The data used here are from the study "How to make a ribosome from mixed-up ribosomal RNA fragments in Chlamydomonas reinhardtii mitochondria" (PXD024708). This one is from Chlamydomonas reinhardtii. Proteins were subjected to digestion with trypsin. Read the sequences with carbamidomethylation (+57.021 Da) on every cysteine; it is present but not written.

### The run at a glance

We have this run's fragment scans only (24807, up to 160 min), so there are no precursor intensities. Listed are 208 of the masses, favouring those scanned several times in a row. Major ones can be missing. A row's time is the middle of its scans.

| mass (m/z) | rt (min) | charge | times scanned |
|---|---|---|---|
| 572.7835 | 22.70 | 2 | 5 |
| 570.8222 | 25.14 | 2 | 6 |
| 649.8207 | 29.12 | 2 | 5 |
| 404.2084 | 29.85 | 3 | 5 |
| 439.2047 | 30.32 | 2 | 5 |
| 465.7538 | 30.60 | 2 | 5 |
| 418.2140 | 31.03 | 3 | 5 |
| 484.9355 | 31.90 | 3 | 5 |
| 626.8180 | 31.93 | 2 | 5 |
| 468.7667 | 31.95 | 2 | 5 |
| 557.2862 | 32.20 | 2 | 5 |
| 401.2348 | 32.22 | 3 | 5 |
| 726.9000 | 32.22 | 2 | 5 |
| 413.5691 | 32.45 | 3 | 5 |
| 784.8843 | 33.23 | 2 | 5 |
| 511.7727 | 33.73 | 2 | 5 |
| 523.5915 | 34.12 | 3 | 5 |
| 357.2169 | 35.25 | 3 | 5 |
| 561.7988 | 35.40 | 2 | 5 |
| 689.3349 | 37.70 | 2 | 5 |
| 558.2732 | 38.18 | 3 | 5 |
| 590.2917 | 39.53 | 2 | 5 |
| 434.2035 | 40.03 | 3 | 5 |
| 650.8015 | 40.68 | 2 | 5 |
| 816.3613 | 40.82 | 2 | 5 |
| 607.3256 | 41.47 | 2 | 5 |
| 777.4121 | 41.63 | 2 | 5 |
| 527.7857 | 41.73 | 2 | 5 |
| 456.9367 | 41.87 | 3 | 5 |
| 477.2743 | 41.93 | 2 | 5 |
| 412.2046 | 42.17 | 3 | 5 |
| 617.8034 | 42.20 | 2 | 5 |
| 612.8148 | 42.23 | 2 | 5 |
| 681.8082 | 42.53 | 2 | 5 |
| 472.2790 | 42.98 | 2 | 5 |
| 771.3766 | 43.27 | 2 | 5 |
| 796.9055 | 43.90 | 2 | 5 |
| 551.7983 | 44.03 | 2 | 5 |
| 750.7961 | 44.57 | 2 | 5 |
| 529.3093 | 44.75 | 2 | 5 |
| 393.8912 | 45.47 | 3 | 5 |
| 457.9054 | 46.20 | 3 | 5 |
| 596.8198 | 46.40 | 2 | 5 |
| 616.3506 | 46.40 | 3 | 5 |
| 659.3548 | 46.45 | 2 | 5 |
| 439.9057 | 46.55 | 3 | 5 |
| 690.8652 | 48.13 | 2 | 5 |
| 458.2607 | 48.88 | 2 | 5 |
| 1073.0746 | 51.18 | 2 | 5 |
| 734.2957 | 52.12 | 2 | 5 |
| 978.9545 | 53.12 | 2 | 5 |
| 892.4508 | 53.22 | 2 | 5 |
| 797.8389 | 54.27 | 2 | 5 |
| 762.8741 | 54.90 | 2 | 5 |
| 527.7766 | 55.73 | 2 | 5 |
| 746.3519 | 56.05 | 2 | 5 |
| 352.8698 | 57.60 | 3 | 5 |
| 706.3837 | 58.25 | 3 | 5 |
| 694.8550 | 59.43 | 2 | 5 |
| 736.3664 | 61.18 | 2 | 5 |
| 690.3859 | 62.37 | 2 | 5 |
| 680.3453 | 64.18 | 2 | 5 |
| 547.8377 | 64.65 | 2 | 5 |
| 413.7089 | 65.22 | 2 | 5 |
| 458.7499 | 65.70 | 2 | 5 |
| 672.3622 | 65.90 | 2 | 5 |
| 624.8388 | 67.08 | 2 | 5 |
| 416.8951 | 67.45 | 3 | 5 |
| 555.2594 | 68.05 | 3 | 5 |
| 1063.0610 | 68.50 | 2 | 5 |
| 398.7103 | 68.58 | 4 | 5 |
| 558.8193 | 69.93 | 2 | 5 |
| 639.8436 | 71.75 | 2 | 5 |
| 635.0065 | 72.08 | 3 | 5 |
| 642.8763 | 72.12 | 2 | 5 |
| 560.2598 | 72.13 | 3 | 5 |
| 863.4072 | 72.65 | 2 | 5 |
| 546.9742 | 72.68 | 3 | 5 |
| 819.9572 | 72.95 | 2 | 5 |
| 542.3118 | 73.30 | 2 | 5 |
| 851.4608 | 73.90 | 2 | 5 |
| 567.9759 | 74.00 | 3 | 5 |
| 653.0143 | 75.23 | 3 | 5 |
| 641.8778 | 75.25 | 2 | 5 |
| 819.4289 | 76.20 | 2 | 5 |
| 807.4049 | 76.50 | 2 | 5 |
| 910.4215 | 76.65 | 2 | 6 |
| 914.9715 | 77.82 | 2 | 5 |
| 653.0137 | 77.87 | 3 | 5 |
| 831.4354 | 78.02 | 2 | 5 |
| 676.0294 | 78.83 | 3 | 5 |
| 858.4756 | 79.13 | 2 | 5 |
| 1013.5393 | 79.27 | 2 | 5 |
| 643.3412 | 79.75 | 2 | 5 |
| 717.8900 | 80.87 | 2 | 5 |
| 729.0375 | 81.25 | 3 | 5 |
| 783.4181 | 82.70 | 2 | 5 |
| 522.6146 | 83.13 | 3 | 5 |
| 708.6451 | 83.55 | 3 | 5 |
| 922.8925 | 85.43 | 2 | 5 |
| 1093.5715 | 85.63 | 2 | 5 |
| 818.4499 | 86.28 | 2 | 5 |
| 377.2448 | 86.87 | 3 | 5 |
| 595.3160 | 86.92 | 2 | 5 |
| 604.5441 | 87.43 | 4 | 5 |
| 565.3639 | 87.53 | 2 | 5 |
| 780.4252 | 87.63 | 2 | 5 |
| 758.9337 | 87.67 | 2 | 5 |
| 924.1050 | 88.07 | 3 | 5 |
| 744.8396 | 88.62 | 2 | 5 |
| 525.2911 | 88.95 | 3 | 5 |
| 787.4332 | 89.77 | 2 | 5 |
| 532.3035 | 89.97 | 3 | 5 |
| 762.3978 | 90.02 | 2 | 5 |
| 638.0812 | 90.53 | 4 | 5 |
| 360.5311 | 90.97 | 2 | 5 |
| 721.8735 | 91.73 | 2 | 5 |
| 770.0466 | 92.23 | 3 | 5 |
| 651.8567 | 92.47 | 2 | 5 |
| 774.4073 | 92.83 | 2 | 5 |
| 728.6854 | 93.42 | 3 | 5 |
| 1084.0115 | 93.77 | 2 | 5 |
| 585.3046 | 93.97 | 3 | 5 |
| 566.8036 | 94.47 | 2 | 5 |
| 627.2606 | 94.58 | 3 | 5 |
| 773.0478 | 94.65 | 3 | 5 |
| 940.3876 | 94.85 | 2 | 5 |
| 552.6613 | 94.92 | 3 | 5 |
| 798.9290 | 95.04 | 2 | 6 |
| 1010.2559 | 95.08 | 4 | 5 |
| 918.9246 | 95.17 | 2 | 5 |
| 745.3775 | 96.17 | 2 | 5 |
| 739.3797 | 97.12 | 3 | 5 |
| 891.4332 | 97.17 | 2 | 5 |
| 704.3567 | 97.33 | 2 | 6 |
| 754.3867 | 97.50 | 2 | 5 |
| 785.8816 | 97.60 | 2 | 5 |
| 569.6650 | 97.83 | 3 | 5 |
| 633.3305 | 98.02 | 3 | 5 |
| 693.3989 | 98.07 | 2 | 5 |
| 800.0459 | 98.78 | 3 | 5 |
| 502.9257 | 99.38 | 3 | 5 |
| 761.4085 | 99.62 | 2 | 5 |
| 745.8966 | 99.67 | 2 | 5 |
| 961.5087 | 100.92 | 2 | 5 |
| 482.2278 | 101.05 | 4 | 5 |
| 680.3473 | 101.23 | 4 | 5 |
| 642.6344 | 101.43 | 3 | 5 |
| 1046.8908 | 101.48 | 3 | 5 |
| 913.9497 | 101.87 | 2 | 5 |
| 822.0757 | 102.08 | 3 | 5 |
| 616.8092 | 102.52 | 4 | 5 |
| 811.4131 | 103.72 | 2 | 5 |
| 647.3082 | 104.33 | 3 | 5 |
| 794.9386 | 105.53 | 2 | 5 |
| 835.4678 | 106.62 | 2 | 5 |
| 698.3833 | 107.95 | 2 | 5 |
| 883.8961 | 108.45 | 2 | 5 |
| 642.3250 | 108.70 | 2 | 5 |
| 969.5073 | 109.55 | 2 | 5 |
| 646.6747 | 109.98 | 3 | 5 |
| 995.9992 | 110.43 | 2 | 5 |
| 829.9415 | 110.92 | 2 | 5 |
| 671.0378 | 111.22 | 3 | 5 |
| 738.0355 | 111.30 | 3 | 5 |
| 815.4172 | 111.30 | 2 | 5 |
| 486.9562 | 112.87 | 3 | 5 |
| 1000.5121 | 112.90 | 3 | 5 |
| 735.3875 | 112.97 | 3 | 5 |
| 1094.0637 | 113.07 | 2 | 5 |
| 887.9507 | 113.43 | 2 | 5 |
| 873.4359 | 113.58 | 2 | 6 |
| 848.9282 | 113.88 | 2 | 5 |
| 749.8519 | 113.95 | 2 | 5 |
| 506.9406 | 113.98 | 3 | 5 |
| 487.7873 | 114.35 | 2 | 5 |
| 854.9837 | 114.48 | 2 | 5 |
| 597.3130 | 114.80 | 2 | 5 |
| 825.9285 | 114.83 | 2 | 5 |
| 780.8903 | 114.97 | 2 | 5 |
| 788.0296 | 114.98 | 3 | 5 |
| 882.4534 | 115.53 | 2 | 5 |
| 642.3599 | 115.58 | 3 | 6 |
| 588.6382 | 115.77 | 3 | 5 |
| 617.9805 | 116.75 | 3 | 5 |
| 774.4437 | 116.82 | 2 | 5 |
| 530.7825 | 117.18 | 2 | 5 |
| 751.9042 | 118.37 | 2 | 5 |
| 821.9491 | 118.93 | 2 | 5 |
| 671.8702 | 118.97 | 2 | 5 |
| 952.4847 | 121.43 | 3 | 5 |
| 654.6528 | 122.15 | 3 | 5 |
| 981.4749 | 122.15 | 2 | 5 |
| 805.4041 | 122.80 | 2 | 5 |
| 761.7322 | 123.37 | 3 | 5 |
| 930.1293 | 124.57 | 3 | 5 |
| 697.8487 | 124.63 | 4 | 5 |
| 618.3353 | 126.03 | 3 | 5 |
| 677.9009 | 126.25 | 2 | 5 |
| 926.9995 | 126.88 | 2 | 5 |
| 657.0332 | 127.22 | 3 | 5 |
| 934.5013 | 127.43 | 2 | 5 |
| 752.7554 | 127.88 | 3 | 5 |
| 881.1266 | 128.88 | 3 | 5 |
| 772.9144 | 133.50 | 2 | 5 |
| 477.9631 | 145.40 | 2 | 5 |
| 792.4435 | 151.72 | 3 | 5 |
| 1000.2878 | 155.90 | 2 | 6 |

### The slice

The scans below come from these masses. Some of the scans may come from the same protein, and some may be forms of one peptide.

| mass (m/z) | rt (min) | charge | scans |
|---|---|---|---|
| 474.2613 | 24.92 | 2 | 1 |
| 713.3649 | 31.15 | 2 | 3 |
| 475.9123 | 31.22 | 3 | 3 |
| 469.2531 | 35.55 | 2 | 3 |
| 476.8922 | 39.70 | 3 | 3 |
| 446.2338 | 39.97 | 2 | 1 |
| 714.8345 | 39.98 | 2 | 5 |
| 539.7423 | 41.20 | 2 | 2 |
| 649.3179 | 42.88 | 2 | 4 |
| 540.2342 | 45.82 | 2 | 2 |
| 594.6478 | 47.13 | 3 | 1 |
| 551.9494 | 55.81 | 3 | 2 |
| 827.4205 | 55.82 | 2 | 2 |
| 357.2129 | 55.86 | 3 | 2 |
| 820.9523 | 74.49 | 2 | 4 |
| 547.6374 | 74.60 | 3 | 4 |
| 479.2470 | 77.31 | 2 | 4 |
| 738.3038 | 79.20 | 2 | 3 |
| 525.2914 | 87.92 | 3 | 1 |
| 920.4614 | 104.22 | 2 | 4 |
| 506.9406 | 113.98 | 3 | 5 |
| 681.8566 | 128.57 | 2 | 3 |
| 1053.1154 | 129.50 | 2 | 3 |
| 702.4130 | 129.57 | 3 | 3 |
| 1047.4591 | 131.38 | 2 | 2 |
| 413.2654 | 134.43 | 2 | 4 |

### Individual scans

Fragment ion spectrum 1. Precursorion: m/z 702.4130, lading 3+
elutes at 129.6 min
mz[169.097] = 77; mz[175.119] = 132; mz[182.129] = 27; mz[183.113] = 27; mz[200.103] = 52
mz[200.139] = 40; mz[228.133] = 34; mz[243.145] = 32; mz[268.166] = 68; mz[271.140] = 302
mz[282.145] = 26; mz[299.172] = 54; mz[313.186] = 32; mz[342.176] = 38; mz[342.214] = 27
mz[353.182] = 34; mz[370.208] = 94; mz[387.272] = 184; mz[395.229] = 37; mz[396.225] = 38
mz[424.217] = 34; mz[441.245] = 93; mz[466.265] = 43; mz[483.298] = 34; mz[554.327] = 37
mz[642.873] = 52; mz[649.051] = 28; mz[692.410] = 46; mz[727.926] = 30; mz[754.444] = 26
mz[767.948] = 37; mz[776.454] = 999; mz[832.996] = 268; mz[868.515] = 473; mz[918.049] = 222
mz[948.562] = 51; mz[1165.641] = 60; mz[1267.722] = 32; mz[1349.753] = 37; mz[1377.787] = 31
Assigned peaks:
mz,ion
175.119,y1 +R
387.272,y3 +IV
483.298,y8²⁺
642.873,y11²⁺ +FTA
692.410,y12²⁺ +V
727.926,y13²⁺ +A
776.454,y14²⁺ +P
832.996,y15²⁺ +L
868.515,y16²⁺ +A
918.049,y17²⁺ +V
271.140,b3 +AAQ
370.208,b4 +V
441.245,b5 +A
554.327,b6 +L
948.562,y8-NH3
1267.722,y11-NH3
353.182,b4-NH3
424.217,b5-NH3
243.145,a3
342.214,a4
169.097,internal PA
200.103,internal AQ
200.139,internal QV-CO
228.133,internal QV
268.166,internal PAV
299.172,internal AQV
Peptide: AAQVALPAVFTAPIRPDIVR
P(correct): 99%
Source protein: Large ribosomal subunit protein uL4 C-terminal domain-containing protein (CHLRE_09g397697v5, A8J0I0)

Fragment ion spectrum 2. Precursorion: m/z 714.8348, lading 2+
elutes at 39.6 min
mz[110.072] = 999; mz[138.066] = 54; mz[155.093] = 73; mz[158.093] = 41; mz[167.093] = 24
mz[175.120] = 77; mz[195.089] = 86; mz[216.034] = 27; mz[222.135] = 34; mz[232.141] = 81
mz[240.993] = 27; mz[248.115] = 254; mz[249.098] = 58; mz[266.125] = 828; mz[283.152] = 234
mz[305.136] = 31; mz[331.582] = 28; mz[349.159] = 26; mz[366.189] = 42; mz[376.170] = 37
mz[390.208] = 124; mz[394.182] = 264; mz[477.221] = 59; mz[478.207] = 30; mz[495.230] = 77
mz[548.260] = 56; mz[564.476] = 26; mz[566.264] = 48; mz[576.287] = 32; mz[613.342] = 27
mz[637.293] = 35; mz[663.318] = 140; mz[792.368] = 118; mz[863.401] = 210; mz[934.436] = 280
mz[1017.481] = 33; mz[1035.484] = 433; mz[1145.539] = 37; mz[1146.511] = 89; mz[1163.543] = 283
Assigned peaks:
mz,ion
175.120,y1 +R
232.141,y2 +G
390.208,y4 +GT
576.287,y5 +W
663.318,y6 +S
792.368,y7 +E
863.401,y8 +A
934.436,y9 +A
1035.484,y10 +T
1163.543,y11 +Q
266.125,b3 +AGH
394.182,b4 +Q
495.230,b5 +T
566.264,b6 +A
158.093,y1-NH3
1017.481,y10-H2O
1145.539,y11-H2O
1146.511,y11-NH3
248.115,b3-H2O
376.170,b4-H2O
477.221,b5-H2O
478.207,b5-NH3
548.260,b6-H2O
366.189,a4
167.093,internal GH-CO
195.089,internal GH
110.072,Imm-H
Peptide: AGHQTAAESWGTGR
P(correct): 99%
Source protein: Large ribosomal subunit protein uL4 C-terminal domain-containing protein (CHLRE_09g397697v5, A8J0I0)

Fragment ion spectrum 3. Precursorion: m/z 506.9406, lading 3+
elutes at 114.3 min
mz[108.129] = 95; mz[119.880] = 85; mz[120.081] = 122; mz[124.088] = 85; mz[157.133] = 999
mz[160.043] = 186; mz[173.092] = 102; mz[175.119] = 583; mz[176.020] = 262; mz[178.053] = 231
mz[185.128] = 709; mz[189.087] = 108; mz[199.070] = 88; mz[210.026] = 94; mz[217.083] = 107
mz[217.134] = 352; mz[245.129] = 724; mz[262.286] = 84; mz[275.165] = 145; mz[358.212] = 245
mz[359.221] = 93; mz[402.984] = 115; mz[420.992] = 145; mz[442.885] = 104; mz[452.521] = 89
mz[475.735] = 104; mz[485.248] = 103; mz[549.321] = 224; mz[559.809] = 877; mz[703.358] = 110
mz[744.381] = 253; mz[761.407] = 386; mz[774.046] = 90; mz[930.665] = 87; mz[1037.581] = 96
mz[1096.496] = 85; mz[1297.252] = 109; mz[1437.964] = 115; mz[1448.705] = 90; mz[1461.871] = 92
Assigned peaks:
mz,ion
175.119,y1 +R
549.321,y4 +AFR
275.165,y4²⁺
761.407,y6 +PD
559.809,y9²⁺ +PFL
703.358,y12²⁺ +ATD
185.128,b2 +LA
744.381,y6-NH3
157.133,a2
173.092,internal AT
189.087,internal TD-CO
199.070,internal TD-H2O
217.083,internal TD
217.134,internal PF-CO
245.129,internal PF
358.212,internal PFL
120.081,Imm-F
Peptide: LATDPFLPDAFRR
P(correct): 99%
Source protein: Uncharacterized protein (CHLRE_16g680000v5, A8J3U9)

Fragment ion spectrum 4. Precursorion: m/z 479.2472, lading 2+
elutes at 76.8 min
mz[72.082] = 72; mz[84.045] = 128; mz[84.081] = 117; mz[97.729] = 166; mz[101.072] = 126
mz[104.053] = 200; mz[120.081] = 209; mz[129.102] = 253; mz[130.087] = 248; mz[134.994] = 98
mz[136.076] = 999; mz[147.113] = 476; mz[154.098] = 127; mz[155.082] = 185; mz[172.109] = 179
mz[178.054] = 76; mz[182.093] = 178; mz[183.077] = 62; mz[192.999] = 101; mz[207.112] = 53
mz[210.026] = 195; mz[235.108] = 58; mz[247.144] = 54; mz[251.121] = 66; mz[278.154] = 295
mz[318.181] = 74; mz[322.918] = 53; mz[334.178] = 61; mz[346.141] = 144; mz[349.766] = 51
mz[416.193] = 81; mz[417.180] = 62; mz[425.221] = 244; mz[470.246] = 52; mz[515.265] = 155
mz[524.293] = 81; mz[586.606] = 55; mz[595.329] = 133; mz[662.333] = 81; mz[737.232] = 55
Assigned peaks:
mz,ion
147.113,y1 +K
278.154,y2 +M
425.221,y3 +F
524.293,y4 +V
595.329,y5 +A
129.102,y1-H2O
130.087,y1-NH3
182.093,b2-H2O
183.077,b2-NH3
346.141,b3-NH3
416.193,b4-H2O
417.180,b4-NH3
515.265,b5-H2O
662.333,b6-H2O
101.072,a1
172.109,a2
470.246,p-H2O²⁺
207.112,internal AY-CO
235.108,internal AY
247.144,internal VF
318.181,internal AVF
334.178,internal YAV
72.082,Imm-V
84.045,Imm-Q-NH3
84.081,Imm-K-NH3
104.053,Imm-M
120.081,Imm-F
136.076,Imm-Y
Peptide: QAYAVFMK
P(correct): 99%
Source protein: Large ribosomal subunit protein uL4 C-terminal domain-containing protein (CHLRE_09g397697v5, A8J0I0)

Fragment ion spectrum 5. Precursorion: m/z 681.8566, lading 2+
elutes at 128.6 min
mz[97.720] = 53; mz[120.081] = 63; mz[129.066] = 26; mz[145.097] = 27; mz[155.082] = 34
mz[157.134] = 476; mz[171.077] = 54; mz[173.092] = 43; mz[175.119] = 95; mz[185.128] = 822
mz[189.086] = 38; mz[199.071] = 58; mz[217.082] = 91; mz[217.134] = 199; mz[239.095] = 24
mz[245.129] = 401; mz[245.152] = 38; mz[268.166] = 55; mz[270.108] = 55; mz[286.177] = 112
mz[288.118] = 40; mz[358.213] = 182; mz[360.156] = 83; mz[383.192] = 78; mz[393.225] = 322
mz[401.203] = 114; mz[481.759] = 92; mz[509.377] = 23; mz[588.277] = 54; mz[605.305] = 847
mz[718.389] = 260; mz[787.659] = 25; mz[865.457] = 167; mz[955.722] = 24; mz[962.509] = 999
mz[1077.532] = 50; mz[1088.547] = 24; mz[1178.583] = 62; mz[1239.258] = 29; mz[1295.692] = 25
Against scan 3, this peptide measures about 156.10 Da lighter. Recurring here: that scan's b2 and y1. Moved by the same mass, divided by the ion's charge: that scan's y4 to 393.225 (y3 here), y6 to 605.305 (y5 here), y9²⁺ to 481.759 (y8²⁺ here).
Assigned peaks:
mz,ion
175.119,y1 +R
393.225,y3 +AF
605.305,y5 +PD
718.389,y6 +L
865.457,y7 +F
962.509,y8 +P
481.759,y8²⁺
1077.532,y9 +D
1178.583,y10 +T
185.128,b2 +LA
286.177,b3 +T
401.203,b4 +D
588.277,y5-NH3
268.166,b3-H2O
383.192,b4-H2O
157.134,a2
145.097,internal AT-CO
155.082,internal AT-H2O
173.092,internal AT
189.086,internal TD-CO
199.071,internal TD-H2O
217.082,internal TD
217.134,internal PF-CO
245.129,internal PF
270.108,internal ATD-H2O
288.118,internal ATD
358.213,internal PFL
360.156,internal DPF
120.081,Imm-F
Peptide: LATDPFLPDAFR
P(correct): 99%
Source protein: Uncharacterized protein (CHLRE_16g680000v5, A8J3U9)

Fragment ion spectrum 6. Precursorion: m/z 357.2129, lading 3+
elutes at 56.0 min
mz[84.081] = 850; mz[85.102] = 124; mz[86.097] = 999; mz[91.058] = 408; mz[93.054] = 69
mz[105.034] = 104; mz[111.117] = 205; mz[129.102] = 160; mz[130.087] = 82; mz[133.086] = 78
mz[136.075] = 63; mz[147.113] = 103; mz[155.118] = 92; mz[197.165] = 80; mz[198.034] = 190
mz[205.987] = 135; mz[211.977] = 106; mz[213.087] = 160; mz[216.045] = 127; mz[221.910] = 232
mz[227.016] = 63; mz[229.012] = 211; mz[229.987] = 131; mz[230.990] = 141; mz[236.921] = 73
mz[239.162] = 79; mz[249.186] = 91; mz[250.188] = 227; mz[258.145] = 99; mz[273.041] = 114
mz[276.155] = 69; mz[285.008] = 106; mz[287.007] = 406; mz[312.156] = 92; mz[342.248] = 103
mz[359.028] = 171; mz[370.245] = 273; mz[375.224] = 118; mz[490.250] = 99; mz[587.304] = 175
Assigned peaks:
mz,ion
147.113,y1 +K
276.155,y2 +E
375.224,y3 +V
490.250,y4 +D
587.304,y5 +P
370.245,b4
129.102,y1-H2O
130.087,y1-NH3
258.145,y2-H2O
342.248,a4
312.156,internal PDV
84.081,Imm-K-NH3
86.097,Imm-L/I
Peptide: KIGALPDVEK
P(correct): 99%
Source protein: Large ribosomal subunit protein uL4 C-terminal domain-containing protein (CHLRE_09g397697v5, A8J0I0)

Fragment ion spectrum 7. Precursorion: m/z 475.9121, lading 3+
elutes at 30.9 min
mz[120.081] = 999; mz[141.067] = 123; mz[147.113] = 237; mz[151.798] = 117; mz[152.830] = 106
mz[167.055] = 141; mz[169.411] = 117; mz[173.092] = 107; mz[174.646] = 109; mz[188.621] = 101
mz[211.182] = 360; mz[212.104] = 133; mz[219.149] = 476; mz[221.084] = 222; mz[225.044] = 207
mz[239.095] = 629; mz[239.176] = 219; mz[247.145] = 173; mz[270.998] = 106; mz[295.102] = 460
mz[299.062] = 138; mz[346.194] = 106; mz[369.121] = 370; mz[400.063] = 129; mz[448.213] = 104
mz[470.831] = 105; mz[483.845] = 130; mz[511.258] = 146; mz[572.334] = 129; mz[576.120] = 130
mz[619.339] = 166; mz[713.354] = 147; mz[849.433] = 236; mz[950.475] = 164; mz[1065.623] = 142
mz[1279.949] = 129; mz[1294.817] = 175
Assigned peaks:
mz,ion
147.113,y1 +K
619.339,y5
849.433,y7 +TE
950.475,y8 +T
511.258,y9²⁺ +A
247.145,b2 +VF
219.149,a2
120.081,Imm-F
Peptide: VFGTATTESEQKK
P(correct): 99%
Source protein: Large ribosomal subunit protein uL4 C-terminal domain-containing protein (CHLRE_09g397697v5, A8J0I0)

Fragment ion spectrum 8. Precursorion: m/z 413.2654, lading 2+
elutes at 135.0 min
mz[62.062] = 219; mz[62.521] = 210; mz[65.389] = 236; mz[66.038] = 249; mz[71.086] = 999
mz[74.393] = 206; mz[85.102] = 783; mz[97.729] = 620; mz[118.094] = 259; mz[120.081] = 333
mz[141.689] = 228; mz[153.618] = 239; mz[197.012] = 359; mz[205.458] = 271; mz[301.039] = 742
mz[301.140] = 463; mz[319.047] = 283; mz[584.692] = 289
Assigned peaks: nothing assigned
Peptide: no reliable match

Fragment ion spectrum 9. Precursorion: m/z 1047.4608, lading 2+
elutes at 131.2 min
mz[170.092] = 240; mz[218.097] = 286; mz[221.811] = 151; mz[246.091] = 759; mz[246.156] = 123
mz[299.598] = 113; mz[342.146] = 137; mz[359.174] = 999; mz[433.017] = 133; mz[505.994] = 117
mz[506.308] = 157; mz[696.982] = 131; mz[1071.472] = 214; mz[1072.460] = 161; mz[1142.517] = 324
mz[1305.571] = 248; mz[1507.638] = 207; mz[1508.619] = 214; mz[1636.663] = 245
Assigned peaks:
mz,ion
246.156,y2 +AR
506.308,y4 +LF
1071.472,y9
1142.517,y10 +A
1305.571,y11 +Y
1507.638,y13 +SD
1636.663,y14 +E
246.091,b2 +NM
359.174,b3 +L
342.146,b3-NH3
218.097,a2
Peptide: NMLVESDYAGDDYDLFAR
P(correct): 99%
Source protein: Large ribosomal subunit protein uL4 C-terminal domain-containing protein (CHLRE_09g397697v5, A8J0I0)

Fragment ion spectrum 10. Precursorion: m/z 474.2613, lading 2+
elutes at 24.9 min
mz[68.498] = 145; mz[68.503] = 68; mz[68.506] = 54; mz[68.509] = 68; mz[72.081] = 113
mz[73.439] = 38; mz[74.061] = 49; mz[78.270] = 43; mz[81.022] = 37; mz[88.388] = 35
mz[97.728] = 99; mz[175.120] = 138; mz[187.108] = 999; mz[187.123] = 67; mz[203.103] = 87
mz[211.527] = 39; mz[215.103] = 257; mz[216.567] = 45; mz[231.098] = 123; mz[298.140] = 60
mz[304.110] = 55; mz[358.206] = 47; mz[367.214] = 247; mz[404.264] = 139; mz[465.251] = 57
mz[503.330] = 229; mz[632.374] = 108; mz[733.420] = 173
Assigned peaks:
mz,ion
175.120,y1 +R
404.264,y3 +TK
503.330,y4 +V
632.374,y5 +E
733.420,y6 +T
367.214,y6²⁺
215.103,b2 +DV
358.206,y6-H2O²⁺
298.140,b3-H2O
187.108,a2
203.103,internal TE-CO
231.098,internal TE
72.081,Imm-V
74.061,Imm-T
Peptide: DVTEVTKR
P(correct): 99%
Source protein: Uncharacterized protein (CHLRE_16g680000v5, A8J3U9)

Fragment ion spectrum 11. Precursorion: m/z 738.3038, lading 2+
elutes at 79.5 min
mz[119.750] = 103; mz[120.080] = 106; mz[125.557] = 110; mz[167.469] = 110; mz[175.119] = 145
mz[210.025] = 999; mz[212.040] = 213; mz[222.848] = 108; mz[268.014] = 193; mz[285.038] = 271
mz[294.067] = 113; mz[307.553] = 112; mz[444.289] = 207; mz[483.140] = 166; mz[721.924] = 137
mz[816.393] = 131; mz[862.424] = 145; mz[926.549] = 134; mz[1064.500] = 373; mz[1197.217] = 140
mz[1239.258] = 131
Assigned peaks: nothing assigned
Peptide: unidentified

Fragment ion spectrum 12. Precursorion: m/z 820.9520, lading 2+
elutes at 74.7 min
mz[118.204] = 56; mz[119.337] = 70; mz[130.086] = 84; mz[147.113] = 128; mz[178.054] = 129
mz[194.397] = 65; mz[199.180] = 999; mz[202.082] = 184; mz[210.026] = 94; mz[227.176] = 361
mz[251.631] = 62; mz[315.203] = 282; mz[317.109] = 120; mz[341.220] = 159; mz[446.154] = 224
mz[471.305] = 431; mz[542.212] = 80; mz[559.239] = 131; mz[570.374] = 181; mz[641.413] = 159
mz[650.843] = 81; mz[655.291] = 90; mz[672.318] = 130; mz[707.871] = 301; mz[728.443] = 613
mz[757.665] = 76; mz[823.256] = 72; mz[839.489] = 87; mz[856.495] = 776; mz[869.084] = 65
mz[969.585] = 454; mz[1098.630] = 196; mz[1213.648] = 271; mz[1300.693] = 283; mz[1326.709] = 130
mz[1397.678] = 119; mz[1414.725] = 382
Assigned peaks:
mz,ion
147.113,y1 +K
315.203,y3 +PA
471.305,y4 +R
570.374,y5 +V
641.413,y6 +A
728.443,y7 +S
856.495,y8 +Q
969.585,y9 +I
1098.630,y10 +E
1213.648,y11 +D
1300.693,y12 +S
650.843,y12²⁺
1414.725,y13 +N
707.871,y13²⁺
227.176,b2 +LI
341.220,b3 +N
672.318,b6 +SDE
1326.709,b12
130.086,y1-NH3
839.489,y8-NH3
655.291,b6-NH3
199.180,a2
202.082,internal NS
317.109,internal NSD
446.154,internal NSDE
Peptide: LINSDEIQSAVRPAK
P(correct): 99%
Source protein: Large ribosomal subunit protein uL4 C-terminal domain-containing protein (CHLRE_09g397697v5, A8J0I0)

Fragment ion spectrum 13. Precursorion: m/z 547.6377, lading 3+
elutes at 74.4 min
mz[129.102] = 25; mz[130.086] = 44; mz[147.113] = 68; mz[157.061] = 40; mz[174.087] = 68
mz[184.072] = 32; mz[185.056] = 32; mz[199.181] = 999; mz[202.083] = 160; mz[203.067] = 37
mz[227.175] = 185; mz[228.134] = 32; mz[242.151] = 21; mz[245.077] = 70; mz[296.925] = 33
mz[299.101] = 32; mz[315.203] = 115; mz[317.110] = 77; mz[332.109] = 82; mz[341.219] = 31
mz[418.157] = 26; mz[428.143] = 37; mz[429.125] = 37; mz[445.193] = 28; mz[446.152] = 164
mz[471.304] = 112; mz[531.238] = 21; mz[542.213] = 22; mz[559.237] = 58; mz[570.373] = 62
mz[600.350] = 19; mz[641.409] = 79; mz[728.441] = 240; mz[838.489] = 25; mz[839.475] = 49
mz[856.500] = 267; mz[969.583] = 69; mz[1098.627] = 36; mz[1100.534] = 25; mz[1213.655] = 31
Same neutral mass as scan 12, in a different charge state and at about the same time. Recurring here: scan 12's y4, y5, y6, y7, y8, y9, y10 and y11.
Assigned peaks:
mz,ion
147.113,y1 +K
315.203,y3 +PA
471.304,y4 +R
570.373,y5 +V
641.409,y6 +A
728.441,y7 +S
856.500,y8 +Q
969.583,y9 +I
1098.627,y10 +E
1213.655,y11 +D
227.175,b2 +LI
341.219,b3 +N
129.102,y1-H2O
130.086,y1-NH3
838.489,y8-H2O
839.475,y8-NH3
199.181,a2
174.087,internal NS-CO
184.072,internal NS-H2O
185.056,internal SD-H2O
202.083,internal NS
203.067,internal SD
228.134,internal IN
242.151,internal IQ
245.077,internal DE
299.101,internal NSD-H2O
317.110,internal NSD
332.109,internal SDE
445.193,internal SDEI
446.152,internal NSDE
Peptide: LINSDEIQSAVRPAK
P(correct): 99%
Source protein: Large ribosomal subunit protein uL4 C-terminal domain-containing protein (CHLRE_09g397697v5, A8J0I0)

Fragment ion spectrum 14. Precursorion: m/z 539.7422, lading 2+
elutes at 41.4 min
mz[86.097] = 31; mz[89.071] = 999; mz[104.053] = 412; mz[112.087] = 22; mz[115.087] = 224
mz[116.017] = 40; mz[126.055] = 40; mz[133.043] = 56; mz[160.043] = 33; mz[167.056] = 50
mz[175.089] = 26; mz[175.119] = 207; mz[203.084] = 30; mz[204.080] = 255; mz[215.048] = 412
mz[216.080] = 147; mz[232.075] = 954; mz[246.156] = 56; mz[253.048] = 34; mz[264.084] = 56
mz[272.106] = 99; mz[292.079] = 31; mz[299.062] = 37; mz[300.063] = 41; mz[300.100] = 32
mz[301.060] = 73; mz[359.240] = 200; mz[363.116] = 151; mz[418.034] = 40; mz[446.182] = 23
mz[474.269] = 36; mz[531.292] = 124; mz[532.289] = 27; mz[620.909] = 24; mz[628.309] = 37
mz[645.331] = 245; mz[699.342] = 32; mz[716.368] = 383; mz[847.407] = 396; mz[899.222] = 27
Assigned peaks:
mz,ion
175.119,y1 +R
246.156,y2 +A
359.240,y3 +L
474.269,y4 +D
531.292,y5 +G
645.331,y6 +N
716.368,y7 +A
847.407,y8 +M
232.075,b2 +AC
363.116,b3 +M
628.309,y6-NH3
699.342,y7-NH3
204.080,a2
175.089,internal MA-CO
203.084,internal MA
264.084,internal CM-CO
292.079,internal CM
86.097,Imm-L/I
104.053,Imm-M
112.087,Imm-R-NH3
133.043,Imm-C(cam)
Peptide: ACMANGDLAR
P(correct): 99%
Source protein: Large ribosomal subunit protein uL4 C-terminal domain-containing protein (CHLRE_09g397697v5, A8J0I0)

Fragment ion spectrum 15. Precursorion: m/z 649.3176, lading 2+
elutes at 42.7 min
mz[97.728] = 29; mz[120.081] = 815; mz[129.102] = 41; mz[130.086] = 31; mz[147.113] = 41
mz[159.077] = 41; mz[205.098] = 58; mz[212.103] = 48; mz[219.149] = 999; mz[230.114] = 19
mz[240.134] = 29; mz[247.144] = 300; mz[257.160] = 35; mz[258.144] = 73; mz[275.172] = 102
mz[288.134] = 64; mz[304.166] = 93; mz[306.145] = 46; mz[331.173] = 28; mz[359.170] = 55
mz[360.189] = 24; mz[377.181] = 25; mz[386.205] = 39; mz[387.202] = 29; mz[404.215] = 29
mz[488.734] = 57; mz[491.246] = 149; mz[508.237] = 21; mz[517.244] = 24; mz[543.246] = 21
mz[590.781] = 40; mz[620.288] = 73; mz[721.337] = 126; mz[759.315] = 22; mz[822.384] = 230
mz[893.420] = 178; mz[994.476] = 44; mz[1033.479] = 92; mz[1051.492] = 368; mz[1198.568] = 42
Against scan 7, the neutral mass is about 128.09 Da lighter. Shared peaks include scan 7's b2 and y1. Moved by the same mass: scan 7's y5 to 491.246 (y4 here), y7 to 721.337 (y6 here), y8 to 822.384 (y7 here).
Assigned peaks:
mz,ion
147.113,y1 +K
275.172,y2 +Q
404.215,y3 +E
491.246,y4 +S
620.288,y5 +E
721.337,y6 +T
822.384,y7 +T
893.420,y8 +A
994.476,y9 +T
1051.492,y10 +G
1198.568,y11 +F
247.144,b2 +VF
304.166,b3 +G
129.102,y1-H2O
130.086,y1-NH3
257.160,y2-H2O
258.144,y2-NH3
386.205,y3-H2O
488.734,y9-H2O²⁺
1033.479,y10-H2O
517.244,y10-H2O²⁺
590.781,y11-H2O²⁺
387.202,b4-H2O
219.149,a2
159.077,internal GT
205.098,internal FG
212.103,internal GTA-H2O
230.114,internal GTA
288.134,internal FGT-H2O
306.145,internal FGT
377.181,internal FGTA
120.081,Imm-F
Peptide: VFGTATTESEQK
P(correct): 99%
Source protein: Large ribosomal subunit protein uL4 C-terminal domain-containing protein (CHLRE_09g397697v5, A8J0I0)

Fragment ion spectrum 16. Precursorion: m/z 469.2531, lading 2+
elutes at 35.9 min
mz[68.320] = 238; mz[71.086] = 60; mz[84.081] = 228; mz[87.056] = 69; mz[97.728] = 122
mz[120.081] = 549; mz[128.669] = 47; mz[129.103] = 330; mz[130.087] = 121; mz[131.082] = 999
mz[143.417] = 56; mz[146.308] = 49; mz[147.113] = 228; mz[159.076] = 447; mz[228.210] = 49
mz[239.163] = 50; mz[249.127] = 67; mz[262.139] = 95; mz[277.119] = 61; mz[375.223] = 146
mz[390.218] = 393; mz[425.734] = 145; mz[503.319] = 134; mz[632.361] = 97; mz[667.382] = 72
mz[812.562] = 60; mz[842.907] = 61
Assigned peaks:
mz,ion
147.113,y1 +K
262.139,y2 +D
375.223,y3 +L
503.319,y4 +K
632.361,y5 +E
390.218,y6²⁺ +F
425.734,y7²⁺ +A
159.076,b2 +SA
129.103,y1-H2O
130.087,y1-NH3
131.082,a2
277.119,internal FE
84.081,Imm-K-NH3
120.081,Imm-F
Peptide: SAFEKLDK
P(correct): 99%
Source protein: Large ribosomal subunit protein uL4 C-terminal domain-containing protein (CHLRE_09g397697v5, A8J0I0)

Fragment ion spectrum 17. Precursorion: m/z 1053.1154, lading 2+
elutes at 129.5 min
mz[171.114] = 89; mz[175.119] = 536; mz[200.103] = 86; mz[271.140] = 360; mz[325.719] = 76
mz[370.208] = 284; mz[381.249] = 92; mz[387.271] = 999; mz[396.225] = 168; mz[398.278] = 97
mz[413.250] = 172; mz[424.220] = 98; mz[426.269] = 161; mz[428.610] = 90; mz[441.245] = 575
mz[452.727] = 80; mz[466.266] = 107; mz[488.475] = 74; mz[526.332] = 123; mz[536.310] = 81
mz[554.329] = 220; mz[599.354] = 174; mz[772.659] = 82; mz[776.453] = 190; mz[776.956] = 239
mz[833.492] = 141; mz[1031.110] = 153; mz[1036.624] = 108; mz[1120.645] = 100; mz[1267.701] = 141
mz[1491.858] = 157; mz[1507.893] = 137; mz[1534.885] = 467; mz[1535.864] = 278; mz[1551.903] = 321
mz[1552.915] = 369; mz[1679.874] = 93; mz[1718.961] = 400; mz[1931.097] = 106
The same neutral mass as scan 1, at another charge and at about the same time. Recurring here: that scan's b3, b4, b5, b6, y1, y3 and y14²⁺.
Assigned peaks:
mz,ion
175.119,y1 +R
387.271,y3 +IV
599.354,y5 +PD
1036.624,y9
1551.903,y14
776.453,y14²⁺
271.140,b3 +AAQ
370.208,b4 +V
441.245,b5 +A
554.329,b6 +L
1718.961,b17
1931.097,b19 +IV
1120.645,y10-NH3
1534.885,y14-NH3
424.220,b5-NH3
413.250,a5
526.332,a6
171.114,internal VA
200.103,internal AQ
381.249,internal VALP
776.956,y14²⁺+i
1552.915,y14+i
Peptide: AAQVALPAVFTAPIRPDIVR
P(correct): 90%
Source protein: Large ribosomal subunit protein uL4 C-terminal domain-containing protein (CHLRE_09g397697v5, A8J0I0)

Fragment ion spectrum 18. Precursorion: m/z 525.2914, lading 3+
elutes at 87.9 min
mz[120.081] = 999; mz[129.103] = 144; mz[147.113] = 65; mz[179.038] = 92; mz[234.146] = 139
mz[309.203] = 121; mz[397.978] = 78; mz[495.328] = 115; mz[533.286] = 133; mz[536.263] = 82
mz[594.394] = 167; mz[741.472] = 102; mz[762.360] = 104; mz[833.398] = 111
Assigned peaks:
mz,ion
147.113,y1 +K
234.146,y2 +S
533.286,y5 +EGI
762.360,y7 +ND
833.398,y8 +A
495.328,b5
594.394,b6 +V
741.472,b7 +F
129.103,y1-H2O
120.081,Imm-F
Peptide: KGPLVVFANDEGISK
P(correct): 99%
Source protein: Large ribosomal subunit protein uL4 C-terminal domain-containing protein (CHLRE_09g397697v5, A8J0I0)

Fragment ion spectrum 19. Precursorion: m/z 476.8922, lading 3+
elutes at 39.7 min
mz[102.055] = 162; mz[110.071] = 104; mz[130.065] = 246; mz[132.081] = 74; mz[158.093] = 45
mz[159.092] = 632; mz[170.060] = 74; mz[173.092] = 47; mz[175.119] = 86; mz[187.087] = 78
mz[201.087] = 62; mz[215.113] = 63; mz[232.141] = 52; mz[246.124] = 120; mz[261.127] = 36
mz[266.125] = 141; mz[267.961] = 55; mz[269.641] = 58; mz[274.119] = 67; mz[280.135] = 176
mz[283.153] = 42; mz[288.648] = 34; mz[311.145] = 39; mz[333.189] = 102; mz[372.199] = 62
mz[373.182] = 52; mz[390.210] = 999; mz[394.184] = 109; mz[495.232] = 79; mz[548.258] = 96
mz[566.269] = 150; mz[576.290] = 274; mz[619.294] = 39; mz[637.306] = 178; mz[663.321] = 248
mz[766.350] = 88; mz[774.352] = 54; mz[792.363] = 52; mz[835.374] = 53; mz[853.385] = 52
Same neutral mass as scan 2, at another charge and at about the same time. Shared peaks include that scan's b5, b6, y1, y2, y4, y5, y6 and y7.
Assigned peaks:
mz,ion
175.119,y1 +R
232.141,y2 +G
333.189,y3 +T
390.210,y4 +G
576.290,y5 +W
288.648,y5²⁺
663.321,y6 +S
792.363,y7 +E
266.125,b3 +AGH
394.184,b4 +Q
495.232,b5 +T
566.269,b6 +A
637.306,b7 +A
766.350,b8 +E
853.385,b9 +S
158.093,y1-NH3
215.113,y2-NH3
372.199,y4-H2O
373.182,y4-NH3
280.135,y5-NH3²⁺
774.352,y7-H2O
548.258,b6-H2O
619.294,b7-H2O
835.374,b9-H2O
173.092,internal TA
201.087,internal AE
246.124,internal SW-CO
274.119,internal SW
102.055,Imm-E
110.071,Imm-H
159.092,Imm-W
Peptide: AGHQTAAESWGTGR
P(correct): 99%
Source protein: Large ribosomal subunit protein uL4 C-terminal domain-containing protein (CHLRE_09g397697v5, A8J0I0)

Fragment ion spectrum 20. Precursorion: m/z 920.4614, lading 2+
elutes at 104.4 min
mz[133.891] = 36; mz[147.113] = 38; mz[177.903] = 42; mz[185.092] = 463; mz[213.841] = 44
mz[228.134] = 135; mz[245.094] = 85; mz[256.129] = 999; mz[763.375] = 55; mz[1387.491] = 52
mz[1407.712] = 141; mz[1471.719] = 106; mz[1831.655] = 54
Assigned peaks:
mz,ion
147.113,y1 +K
1471.719,y13
185.092,b2 +[+42.0106]-AA
256.129,b3 +A
1407.712,y13-CH4SO
228.134,a3
245.094,internal PM[+15.9949]
Peptide: [+42.0106]-AAAIPM[+15.9949]VEVHSIETGEK
P(correct): 85%
Alternatives: other [15%]
Source protein: Large ribosomal subunit protein uL4 C-terminal domain-containing protein (CHLRE_09g397697v5, A8J0I0)

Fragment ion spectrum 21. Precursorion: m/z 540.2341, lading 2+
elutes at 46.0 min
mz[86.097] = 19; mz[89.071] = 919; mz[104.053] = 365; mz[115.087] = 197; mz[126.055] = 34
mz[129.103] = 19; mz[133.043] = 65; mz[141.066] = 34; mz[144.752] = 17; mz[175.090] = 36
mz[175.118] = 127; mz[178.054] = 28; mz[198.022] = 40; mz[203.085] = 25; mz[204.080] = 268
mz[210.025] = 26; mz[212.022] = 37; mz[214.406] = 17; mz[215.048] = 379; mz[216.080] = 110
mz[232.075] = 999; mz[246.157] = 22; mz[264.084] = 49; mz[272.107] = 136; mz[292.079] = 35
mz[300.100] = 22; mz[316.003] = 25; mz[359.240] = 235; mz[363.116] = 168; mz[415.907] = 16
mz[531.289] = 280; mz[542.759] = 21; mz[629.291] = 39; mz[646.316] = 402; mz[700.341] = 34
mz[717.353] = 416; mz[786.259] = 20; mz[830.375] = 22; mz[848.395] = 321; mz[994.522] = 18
Against scan 14, this peptide measures about 0.98 Da heavier. The peaks in common include that scan's b2, b3, y1, y2, y3 and y5. Shifted by that mass: scan 14's y6 to 646.316, y7 to 717.353, y8 to 848.395.
Assigned peaks:
mz,ion
175.118,y1 +R
246.157,y2 +A
359.240,y3 +L
531.289,y5 +GD
646.316,y6 +N[+0.9840]
717.353,y7 +A
848.395,y8 +M
232.075,b2 +AC
363.116,b3 +M
629.291,y6-NH3
204.080,a2
175.090,internal MA-CO
203.085,internal MA
264.084,internal CM-CO
292.079,internal CM
86.097,Imm-L/I
104.053,Imm-M
133.043,Imm-C(cam)
Peptide: ACMAN[+0.9840]GDLAR
P(correct): 99%
Source protein: Large ribosomal subunit protein uL4 C-terminal domain-containing protein (CHLRE_09g397697v5, A8J0I0)

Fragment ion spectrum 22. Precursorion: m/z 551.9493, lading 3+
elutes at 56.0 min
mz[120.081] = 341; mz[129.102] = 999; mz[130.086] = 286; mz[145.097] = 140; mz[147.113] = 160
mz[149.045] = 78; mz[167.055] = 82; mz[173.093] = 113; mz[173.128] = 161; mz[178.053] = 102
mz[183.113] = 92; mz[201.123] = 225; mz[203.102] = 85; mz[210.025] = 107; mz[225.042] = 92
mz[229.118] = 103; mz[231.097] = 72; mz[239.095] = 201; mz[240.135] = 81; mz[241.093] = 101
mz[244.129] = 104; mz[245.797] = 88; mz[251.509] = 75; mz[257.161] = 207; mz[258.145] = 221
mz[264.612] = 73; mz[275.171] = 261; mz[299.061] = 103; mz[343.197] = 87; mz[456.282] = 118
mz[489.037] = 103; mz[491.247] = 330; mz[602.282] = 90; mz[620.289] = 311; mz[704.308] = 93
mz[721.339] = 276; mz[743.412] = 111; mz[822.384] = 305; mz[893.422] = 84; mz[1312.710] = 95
Compared with scan 15, the neutral mass is about 356.21 Da heavier. Recurring here: that scan's y1, y2, y4, y5, y6, y7 and y8.
Assigned peaks:
mz,ion
147.113,y1 +K
275.171,y2 +Q
491.247,y4 +SE
620.289,y5 +E
721.339,y6 +T
822.384,y7 +T
893.422,y8 +A
229.118,b2 +LD
456.282,b4 +KV
129.102,y1-H2O
130.086,y1-NH3
257.161,y2-H2O
258.145,y2-NH3
602.282,y5-H2O
704.308,y6-NH3
743.412,b7-H2O
201.123,a2
145.097,internal TA-CO
173.093,internal TA
203.102,internal TT
231.097,internal TE
244.129,internal DK
343.197,internal DKV
120.081,Imm-F
Peptide: LDKVFGTATTESEQK
P(correct): 99%
Source protein: Large ribosomal subunit protein uL4 C-terminal domain-containing protein (CHLRE_09g397697v5, A8J0I0)

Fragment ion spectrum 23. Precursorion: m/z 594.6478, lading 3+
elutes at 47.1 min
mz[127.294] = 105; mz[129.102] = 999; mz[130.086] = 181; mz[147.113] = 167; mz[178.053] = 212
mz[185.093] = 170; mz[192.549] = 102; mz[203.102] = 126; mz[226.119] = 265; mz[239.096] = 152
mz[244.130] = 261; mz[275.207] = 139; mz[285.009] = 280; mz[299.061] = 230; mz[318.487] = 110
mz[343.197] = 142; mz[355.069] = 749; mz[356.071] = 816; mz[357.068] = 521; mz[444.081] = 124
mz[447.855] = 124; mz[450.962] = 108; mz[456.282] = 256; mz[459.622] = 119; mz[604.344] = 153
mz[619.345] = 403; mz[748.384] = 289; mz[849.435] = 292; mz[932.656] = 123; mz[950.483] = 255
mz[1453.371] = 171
Relative to scan 22, the neutral mass is about 128.10 Da heavier. Shared peaks include scan 22's b4 and y1. Moved by the same mass: that scan's y4 to 619.345 (y5 here), y5 to 748.384 (y6 here), y6 to 849.435 (y7 here), y7 to 950.483 (y8 here).
Assigned peaks:
mz,ion
147.113,y1 +K
275.207,y2 +K
619.345,y5 +SEQ
748.384,y6 +E
849.435,y7 +T
950.483,y8 +T
456.282,b4
129.102,y1-H2O
130.086,y1-NH3
343.197,internal DKV
Peptide: LDKVFGTATTESEQKK
P(correct): 90%
Source protein: Large ribosomal subunit protein uL4 C-terminal domain-containing protein (CHLRE_09g397697v5, A8J0I0)

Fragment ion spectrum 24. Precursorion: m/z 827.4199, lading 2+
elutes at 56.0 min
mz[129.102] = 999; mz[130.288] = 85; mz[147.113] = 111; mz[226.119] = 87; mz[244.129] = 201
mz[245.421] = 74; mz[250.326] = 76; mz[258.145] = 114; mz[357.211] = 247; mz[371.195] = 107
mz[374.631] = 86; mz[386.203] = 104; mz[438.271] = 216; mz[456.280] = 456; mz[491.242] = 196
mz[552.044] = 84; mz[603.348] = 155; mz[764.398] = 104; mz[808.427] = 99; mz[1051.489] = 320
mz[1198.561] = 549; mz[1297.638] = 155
The same neutral mass as scan 22, in a different charge state and at about the same time. Shared peaks include scan 22's b4, y1 and y4.
Assigned peaks:
mz,ion
147.113,y1 +K
491.242,y4 +SEQ
1051.489,y10
1198.561,y11 +F
1297.638,y12 +V
357.211,b3 +LDK
456.280,b4 +V
603.348,b5 +F
129.102,y1-H2O
258.145,y2-NH3
386.203,y3-H2O
438.271,b4-H2O
244.129,internal DK
Peptide: LDKVFGTATTESEQK
P(correct): 90%
Source protein: Large ribosomal subunit protein uL4 C-terminal domain-containing protein (CHLRE_09g397697v5, A8J0I0)

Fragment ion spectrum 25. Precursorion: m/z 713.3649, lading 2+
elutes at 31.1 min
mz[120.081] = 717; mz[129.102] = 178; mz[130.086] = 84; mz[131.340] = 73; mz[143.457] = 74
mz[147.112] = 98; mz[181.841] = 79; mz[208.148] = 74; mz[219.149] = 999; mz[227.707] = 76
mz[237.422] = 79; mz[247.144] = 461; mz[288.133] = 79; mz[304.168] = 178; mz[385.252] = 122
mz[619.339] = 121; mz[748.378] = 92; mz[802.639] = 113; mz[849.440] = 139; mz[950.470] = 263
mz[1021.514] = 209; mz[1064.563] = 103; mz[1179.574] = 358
The same neutral mass as scan 7, at another charge and at about the same time. Recurring here: that scan's b2, y1, y5, y7 and y8.
Assigned peaks:
mz,ion
147.112,y1 +K
619.339,y5
748.378,y6 +E
849.440,y7 +T
950.470,y8 +T
1021.514,y9 +A
1179.574,y11 +GT
247.144,b2 +VF
304.168,b3 +G
129.102,y1-H2O
130.086,y1-NH3
385.252,y3-H2O
219.149,a2
120.081,Imm-F
Peptide: VFGTATTESEQKK
P(correct): 99%
Source protein: Large ribosomal subunit protein uL4 C-terminal domain-containing protein (CHLRE_09g397697v5, A8J0I0)

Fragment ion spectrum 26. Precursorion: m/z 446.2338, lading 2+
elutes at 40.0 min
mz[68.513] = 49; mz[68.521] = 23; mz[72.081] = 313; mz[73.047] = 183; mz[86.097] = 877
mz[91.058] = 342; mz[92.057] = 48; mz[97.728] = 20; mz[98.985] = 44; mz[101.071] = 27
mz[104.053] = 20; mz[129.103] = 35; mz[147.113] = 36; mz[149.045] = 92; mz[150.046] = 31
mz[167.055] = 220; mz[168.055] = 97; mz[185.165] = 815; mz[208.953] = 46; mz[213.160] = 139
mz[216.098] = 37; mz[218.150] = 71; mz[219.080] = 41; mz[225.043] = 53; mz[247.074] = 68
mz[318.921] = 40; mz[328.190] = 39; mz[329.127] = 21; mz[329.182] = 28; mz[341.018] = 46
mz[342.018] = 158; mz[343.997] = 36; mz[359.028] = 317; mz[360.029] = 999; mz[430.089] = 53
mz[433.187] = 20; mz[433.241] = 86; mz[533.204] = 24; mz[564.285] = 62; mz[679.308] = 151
Assigned peaks:
mz,ion
147.113,y1 +K
218.150,y2 +A
433.241,y4 +SQ
564.285,y5 +M
679.308,y6 +D
213.160,b2 +LV
328.190,b3 +D
129.103,y1-H2O
329.182,y3-NH3
185.165,a2
216.098,internal SQ
219.080,internal MS
247.074,internal DM
72.081,Imm-V
86.097,Imm-L/I
101.071,Imm-Q
104.053,Imm-M
Peptide: LVDMSQAK
P(correct): 99%
Source protein: Uncharacterized protein (CHLRE_16g680000v5, A8J3U9)

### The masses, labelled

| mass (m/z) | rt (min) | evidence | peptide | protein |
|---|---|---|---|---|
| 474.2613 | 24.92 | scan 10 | DVTEVTKR | Uncharacterized protein (A8J3U9) |
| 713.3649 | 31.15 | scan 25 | VFGTATTESEQKK | Large ribosomal subunit protein uL4 C-terminal domain-containing protein (A8J0I0) |
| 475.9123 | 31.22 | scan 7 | VFGTATTESEQKK | Large ribosomal subunit protein uL4 C-terminal domain-containing protein (A8J0I0) |
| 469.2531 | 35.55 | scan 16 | SAFEKLDK | Large ribosomal subunit protein uL4 C-terminal domain-containing protein (A8J0I0) |
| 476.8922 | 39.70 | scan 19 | AGHQTAAESWGTGR | Large ribosomal subunit protein uL4 C-terminal domain-containing protein (A8J0I0) |
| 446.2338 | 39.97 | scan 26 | LVDMSQAK | Uncharacterized protein (A8J3U9) |
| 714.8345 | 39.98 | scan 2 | AGHQTAAESWGTGR | Large ribosomal subunit protein uL4 C-terminal domain-containing protein (A8J0I0) |
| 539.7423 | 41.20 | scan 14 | ACMANGDLAR | Large ribosomal subunit protein uL4 C-terminal domain-containing protein (A8J0I0) |
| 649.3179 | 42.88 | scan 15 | VFGTATTESEQK | Large ribosomal subunit protein uL4 C-terminal domain-containing protein (A8J0I0) |
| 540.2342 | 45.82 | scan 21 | ACMAN[+0.9840]GDLAR | Large ribosomal subunit protein uL4 C-terminal domain-containing protein (A8J0I0) |
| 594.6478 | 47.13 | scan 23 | LDKVFGTATTESEQKK | Large ribosomal subunit protein uL4 C-terminal domain-containing protein (A8J0I0) |
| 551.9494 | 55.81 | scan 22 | LDKVFGTATTESEQK | Large ribosomal subunit protein uL4 C-terminal domain-containing protein (A8J0I0) |
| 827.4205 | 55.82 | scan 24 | LDKVFGTATTESEQK | Large ribosomal subunit protein uL4 C-terminal domain-containing protein (A8J0I0) |
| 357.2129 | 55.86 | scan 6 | KIGALPDVEK | Large ribosomal subunit protein uL4 C-terminal domain-containing protein (A8J0I0) |
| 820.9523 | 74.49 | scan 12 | LINSDEIQSAVRPAK | Large ribosomal subunit protein uL4 C-terminal domain-containing protein (A8J0I0) |
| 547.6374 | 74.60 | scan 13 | LINSDEIQSAVRPAK | Large ribosomal subunit protein uL4 C-terminal domain-containing protein (A8J0I0) |
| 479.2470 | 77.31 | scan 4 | QAYAVFMK | Large ribosomal subunit protein uL4 C-terminal domain-containing protein (A8J0I0) |
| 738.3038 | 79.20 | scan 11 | no label | - |
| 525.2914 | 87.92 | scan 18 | KGPLVVFANDEGISK | Large ribosomal subunit protein uL4 C-terminal domain-containing protein (A8J0I0) |
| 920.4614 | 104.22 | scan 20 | [+42.0106]-AAAIPM[+15.9949]VEVHSIETGEK | Large ribosomal subunit protein uL4 C-terminal domain-containing protein (A8J0I0) |
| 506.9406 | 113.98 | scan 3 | LATDPFLPDAFRR | Uncharacterized protein (A8J3U9) |
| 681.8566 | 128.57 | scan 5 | LATDPFLPDAFR | Uncharacterized protein (A8J3U9) |
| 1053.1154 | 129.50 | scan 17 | AAQVALPAVFTAPIRPDIVR | Large ribosomal subunit protein uL4 C-terminal domain-containing protein (A8J0I0) |
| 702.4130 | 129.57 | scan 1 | AAQVALPAVFTAPIRPDIVR | Large ribosomal subunit protein uL4 C-terminal domain-containing protein (A8J0I0) |
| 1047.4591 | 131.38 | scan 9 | NMLVESDYAGDDYDLFAR | Large ribosomal subunit protein uL4 C-terminal domain-containing protein (A8J0I0) |
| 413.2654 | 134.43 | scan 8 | no label | - |

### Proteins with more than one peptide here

- Scans 1, 2, 4, 6, 7, 9, 12, 13, 14, 15, 16, 17, 18, 19, 20, 21, 22, 23, 24 and 25: 14 peptides of Large ribosomal subunit protein uL4 C-terminal domain-containing protein (CHLRE_09g397697v5, A8J0I0). These scans cover residues 2-38, 50-71, 173-182, 205-219, 255-275, 282-306 and 382-399 of its 410 residues.
- Scans 3, 5, 10 and 26: 4 peptides of Uncharacterized protein (CHLRE_16g680000v5, A8J3U9). These scans cover residues 93-105, 116-123 and 209-216 of its 233 residues.